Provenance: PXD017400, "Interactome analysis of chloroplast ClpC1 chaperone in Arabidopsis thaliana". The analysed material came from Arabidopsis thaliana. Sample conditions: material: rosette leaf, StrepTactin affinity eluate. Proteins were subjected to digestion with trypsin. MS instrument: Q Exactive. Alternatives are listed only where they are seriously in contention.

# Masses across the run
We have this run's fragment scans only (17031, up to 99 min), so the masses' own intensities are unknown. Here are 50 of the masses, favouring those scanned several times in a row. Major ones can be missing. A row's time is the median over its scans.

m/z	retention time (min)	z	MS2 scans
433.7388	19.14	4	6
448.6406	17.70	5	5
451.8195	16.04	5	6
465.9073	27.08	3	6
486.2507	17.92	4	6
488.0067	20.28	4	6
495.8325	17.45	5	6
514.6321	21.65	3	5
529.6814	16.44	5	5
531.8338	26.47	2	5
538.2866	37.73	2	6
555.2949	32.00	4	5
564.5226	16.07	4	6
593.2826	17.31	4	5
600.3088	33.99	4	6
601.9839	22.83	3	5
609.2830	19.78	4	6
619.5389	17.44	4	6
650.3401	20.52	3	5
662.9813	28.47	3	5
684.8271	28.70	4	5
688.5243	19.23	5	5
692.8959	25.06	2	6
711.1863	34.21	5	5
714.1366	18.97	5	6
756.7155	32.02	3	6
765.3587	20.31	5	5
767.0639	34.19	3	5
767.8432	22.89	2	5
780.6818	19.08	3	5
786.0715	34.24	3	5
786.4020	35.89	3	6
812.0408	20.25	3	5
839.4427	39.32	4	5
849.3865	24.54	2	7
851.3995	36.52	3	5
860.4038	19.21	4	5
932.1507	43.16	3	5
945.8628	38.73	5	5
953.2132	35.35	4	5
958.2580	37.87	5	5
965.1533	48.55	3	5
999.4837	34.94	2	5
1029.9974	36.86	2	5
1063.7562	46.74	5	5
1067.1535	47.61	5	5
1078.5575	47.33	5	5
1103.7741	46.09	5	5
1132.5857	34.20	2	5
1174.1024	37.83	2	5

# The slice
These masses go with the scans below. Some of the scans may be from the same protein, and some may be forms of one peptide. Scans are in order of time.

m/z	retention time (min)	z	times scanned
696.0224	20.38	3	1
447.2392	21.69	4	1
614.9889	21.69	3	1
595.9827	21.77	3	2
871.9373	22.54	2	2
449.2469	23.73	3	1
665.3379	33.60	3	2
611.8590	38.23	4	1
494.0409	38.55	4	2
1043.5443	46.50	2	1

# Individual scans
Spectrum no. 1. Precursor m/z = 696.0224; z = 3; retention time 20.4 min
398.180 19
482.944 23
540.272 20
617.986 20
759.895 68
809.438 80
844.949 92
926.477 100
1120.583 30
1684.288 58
Fragment ions: 759.90 is y13^2+, 809.44 is y14^2+ +V, 844.95 is y15^2+ +A, 926.48 is y16^2+ +Y, 617.99 is y16^3+
Best match: AYYAVEEVKENATQKSQK, low
Protein: 26S proteasome non-ATPase regulatory subunit 7 homolog A (RPN8A, O24412), if the peptide is right

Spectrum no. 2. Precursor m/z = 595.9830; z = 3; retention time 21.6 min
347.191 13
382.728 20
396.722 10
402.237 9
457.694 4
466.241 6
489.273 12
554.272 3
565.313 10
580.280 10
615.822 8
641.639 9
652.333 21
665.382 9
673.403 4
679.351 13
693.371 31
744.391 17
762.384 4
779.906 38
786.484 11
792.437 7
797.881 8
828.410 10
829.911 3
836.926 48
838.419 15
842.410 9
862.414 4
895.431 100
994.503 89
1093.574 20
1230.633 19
Fragment ions: 402.24 is y4, 489.27 is y5 +S, 652.33 is y6 +Y, 838.42 is y7 +W, 895.43 is y8 +G, 994.50 is y9 +V, 1093.57 is y10 +V, 1230.63 is y11 +H, 615.82 is y11^2+, 744.39 is y13^2+ +KE, 779.91 is y14^2+ +A, 836.93 is y15^2+ +N, 693.37 is b6, 347.19 is b6^2+, 792.44 is b7 +V, 396.72 is b7^2+, 828.41 is y15-NH3^2+, 466.24 is int. AKEH
Best match: INAKEHVVGWYSTGPK, high
Protein: 26S proteasome non-ATPase regulatory subunit 7 homolog A (RPN8A, O24412)

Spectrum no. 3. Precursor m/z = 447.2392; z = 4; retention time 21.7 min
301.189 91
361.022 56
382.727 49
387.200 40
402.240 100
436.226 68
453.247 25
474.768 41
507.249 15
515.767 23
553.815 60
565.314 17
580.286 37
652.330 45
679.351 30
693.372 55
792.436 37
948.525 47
The same neutral mass as scan 2, in a different charge state and at about the same time. The peaks in common include scan 2's b6, b7, y4 and y6.
Fragment ions: 301.19 is y3 +GPK, 402.24 is y4 +T, 652.33 is y6 +YS, 693.37 is b6, 792.44 is b7 +V, 948.53 is b9 +VG, 474.77 is b9^2+
Best match: INAKEHVVGWYSTGPK, fairly high
Protein: 26S proteasome non-ATPase regulatory subunit 7 homolog A (RPN8A, O24412)

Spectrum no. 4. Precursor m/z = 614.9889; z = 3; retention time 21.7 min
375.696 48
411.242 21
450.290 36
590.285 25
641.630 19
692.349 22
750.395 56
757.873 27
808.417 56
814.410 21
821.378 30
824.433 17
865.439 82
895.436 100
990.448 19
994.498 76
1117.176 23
Fragment ions: 895.44 is y8, 994.50 is y9 +V, 808.42 is y14^2+, 865.44 is y15^2+ +N, 750.40 is b6, 375.70 is b6^2+, 821.38 is y7-NH3
Best match: INAK[+57.0215]EHVVGWYSTGPK, very low or INAKEH[+57.0215]VVGWYSTGPK, very low or INAKE[+57.0215]HVVGWYSTGPK, very low
The peaks do not settle the modification site.
Protein: 26S proteasome non-ATPase regulatory subunit 7 homolog A (RPN8A, O24412), if the peptide is right

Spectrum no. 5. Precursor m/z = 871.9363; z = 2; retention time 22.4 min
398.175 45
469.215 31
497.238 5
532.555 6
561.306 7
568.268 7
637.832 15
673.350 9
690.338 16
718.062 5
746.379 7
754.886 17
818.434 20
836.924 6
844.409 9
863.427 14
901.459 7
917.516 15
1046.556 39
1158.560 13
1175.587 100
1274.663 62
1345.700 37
Fragment ions: 561.31 is y5, 690.34 is y6 +E, 818.43 is y7 +K, 917.52 is y8 +V, 1046.56 is y9 +E, 1175.59 is y10 +E, 1274.66 is y11 +V, 637.83 is y11^2+, 1345.70 is y12 +A, 673.35 is y12^2+, 754.89 is y13^2+ +Y, 398.18 is b3 +AYY, 469.22 is b4 +A, 568.27 is b5 +V, 1158.56 is y10-NH3, 746.38 is y13-NH3^2+, 863.43 is parent-NH3^2+, 497.24 is int. YYAV
Best match: AYYAVEEVKENATQK, high
Protein: 26S proteasome non-ATPase regulatory subunit 7 homolog A (RPN8A, O24412) (or a close relative)

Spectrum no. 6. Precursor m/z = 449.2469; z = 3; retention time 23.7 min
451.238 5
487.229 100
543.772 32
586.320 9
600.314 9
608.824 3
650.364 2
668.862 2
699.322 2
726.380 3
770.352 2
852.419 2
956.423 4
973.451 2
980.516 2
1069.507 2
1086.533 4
Fragment ions: none made
Best match: none found

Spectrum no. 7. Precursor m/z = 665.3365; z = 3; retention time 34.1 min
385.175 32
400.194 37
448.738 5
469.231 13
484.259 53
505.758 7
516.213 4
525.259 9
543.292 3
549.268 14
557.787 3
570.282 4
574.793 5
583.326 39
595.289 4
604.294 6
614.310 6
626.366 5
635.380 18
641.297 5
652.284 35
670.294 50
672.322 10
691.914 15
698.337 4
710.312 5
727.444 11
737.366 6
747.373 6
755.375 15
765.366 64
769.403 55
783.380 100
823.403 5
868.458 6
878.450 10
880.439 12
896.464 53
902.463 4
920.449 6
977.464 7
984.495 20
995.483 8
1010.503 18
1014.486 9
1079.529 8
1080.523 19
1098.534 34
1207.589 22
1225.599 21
Fragment ions: none made
Best match: none found

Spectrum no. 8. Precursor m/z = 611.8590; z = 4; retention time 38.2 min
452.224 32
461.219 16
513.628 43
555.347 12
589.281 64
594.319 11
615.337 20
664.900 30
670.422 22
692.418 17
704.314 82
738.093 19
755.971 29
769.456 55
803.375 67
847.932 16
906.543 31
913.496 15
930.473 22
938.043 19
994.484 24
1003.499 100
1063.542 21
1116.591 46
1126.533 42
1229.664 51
Fragment ions: 452.22 is y3 +YNR, 589.28 is y4 +H, 704.31 is y5 +D, 803.38 is y6 +V, 1003.50 is y8 +SI, 1116.59 is y9 +L, 1229.66 is y10 +L, 615.34 is y10^2+, 513.63 is y13^3+ +PLV, 670.42 is b6, 906.54 is b8 +VH, 755.97 is b14-H2O^2+
Best match: TIEKVVVHPLVLLSIVDHYNR, fairly high
Protein: 26S proteasome non-ATPase regulatory subunit 7 homolog A (RPN8A, O24412)

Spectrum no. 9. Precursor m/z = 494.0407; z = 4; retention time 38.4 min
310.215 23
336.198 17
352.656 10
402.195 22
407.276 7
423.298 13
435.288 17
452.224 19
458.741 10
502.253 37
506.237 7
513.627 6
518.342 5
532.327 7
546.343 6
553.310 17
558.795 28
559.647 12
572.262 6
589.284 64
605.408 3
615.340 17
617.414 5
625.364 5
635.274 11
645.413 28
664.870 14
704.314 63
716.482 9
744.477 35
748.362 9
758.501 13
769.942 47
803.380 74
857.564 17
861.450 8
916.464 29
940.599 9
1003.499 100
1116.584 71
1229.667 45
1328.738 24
Against scan 8, the neutral mass is about 471.27 Da lighter. Recurring here: that scan's y4, y5, y6, y8, y9, y10, y10^2+ and y13^3+.
Fragment ions: 452.22 is y3 +YNR, 589.28 is y4 +H, 704.31 is y5 +D, 352.66 is y5^2+, 803.38 is y6 +V, 402.20 is y6^2+, 916.46 is y7 +I, 458.74 is y7^2+, 1003.50 is y8 +S, 502.25 is y8^2+, 1116.58 is y9 +L, 558.80 is y9^2+, 1229.67 is y10 +L, 615.34 is y10^2+, 1328.74 is y11 +V, 664.87 is y11^2+, 769.94 is y13^2+ +PL, 513.63 is y13^3+, 625.36 is y16^3+ +VVH, 532.33 is b5, 645.41 is b6 +L, 744.48 is b7 +V, 857.56 is b8 +L, 572.26 is y4-NH3, 617.41 is a6, 716.48 is a7, 310.22 is int. PLV, 423.30 is int. PLVL
Best match: VVVHPLVLLSIVDHYNR, high
Protein: 26S proteasome non-ATPase regulatory subunit 7 homolog A (RPN8A, O24412)

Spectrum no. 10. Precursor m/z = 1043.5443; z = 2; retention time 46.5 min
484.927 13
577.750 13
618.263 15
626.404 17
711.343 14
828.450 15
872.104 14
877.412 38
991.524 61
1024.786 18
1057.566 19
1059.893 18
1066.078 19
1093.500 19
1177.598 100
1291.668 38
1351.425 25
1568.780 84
Fragment ions: 626.40 is y6, 828.45 is y8 +SD, 991.52 is y9 +Y, 1177.60 is y10 +W, 1568.78 is y13 +DYL
Best match: FLGTVDYLWYSDGLLPAR, fairly high
Protein: Carbon catabolite repressor protein 4 homolog 3 (CCR4-3, Q9LS39)

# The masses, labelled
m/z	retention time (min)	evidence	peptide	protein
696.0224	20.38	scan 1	AYYAVEEVKENATQKSQK (uncertain)	RPN8A, if the peptide is right
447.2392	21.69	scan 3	INAKEHVVGWYSTGPK	RPN8A
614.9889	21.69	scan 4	INAK[+57.0215]EHVVGWYSTGPK (only a guess)	RPN8A, if the peptide is right
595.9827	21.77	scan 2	INAKEHVVGWYSTGPK	RPN8A
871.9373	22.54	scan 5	AYYAVEEVKENATQK	RPN8A (or a close relative)
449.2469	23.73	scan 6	unlabelled	-
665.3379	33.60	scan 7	unlabelled	-
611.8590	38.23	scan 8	TIEKVVVHPLVLLSIVDHYNR	RPN8A
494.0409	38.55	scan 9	VVVHPLVLLSIVDHYNR	RPN8A
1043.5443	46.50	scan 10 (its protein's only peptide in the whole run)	FLGTVDYLWYSDGLLPAR	CCR4-3 (rests on one peptide)

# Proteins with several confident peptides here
- Scans 2, 3, 5, 8 and 9: 4 peptides of 26S proteasome non-ATPase regulatory subunit 7 homolog A (RPN8A, O24412). These scans cover residues 13-33, 92-107 and 144-158 of its 308 residues. 1 of the peptides could also come from a close relative. Scans 1 and 4 may belong here too.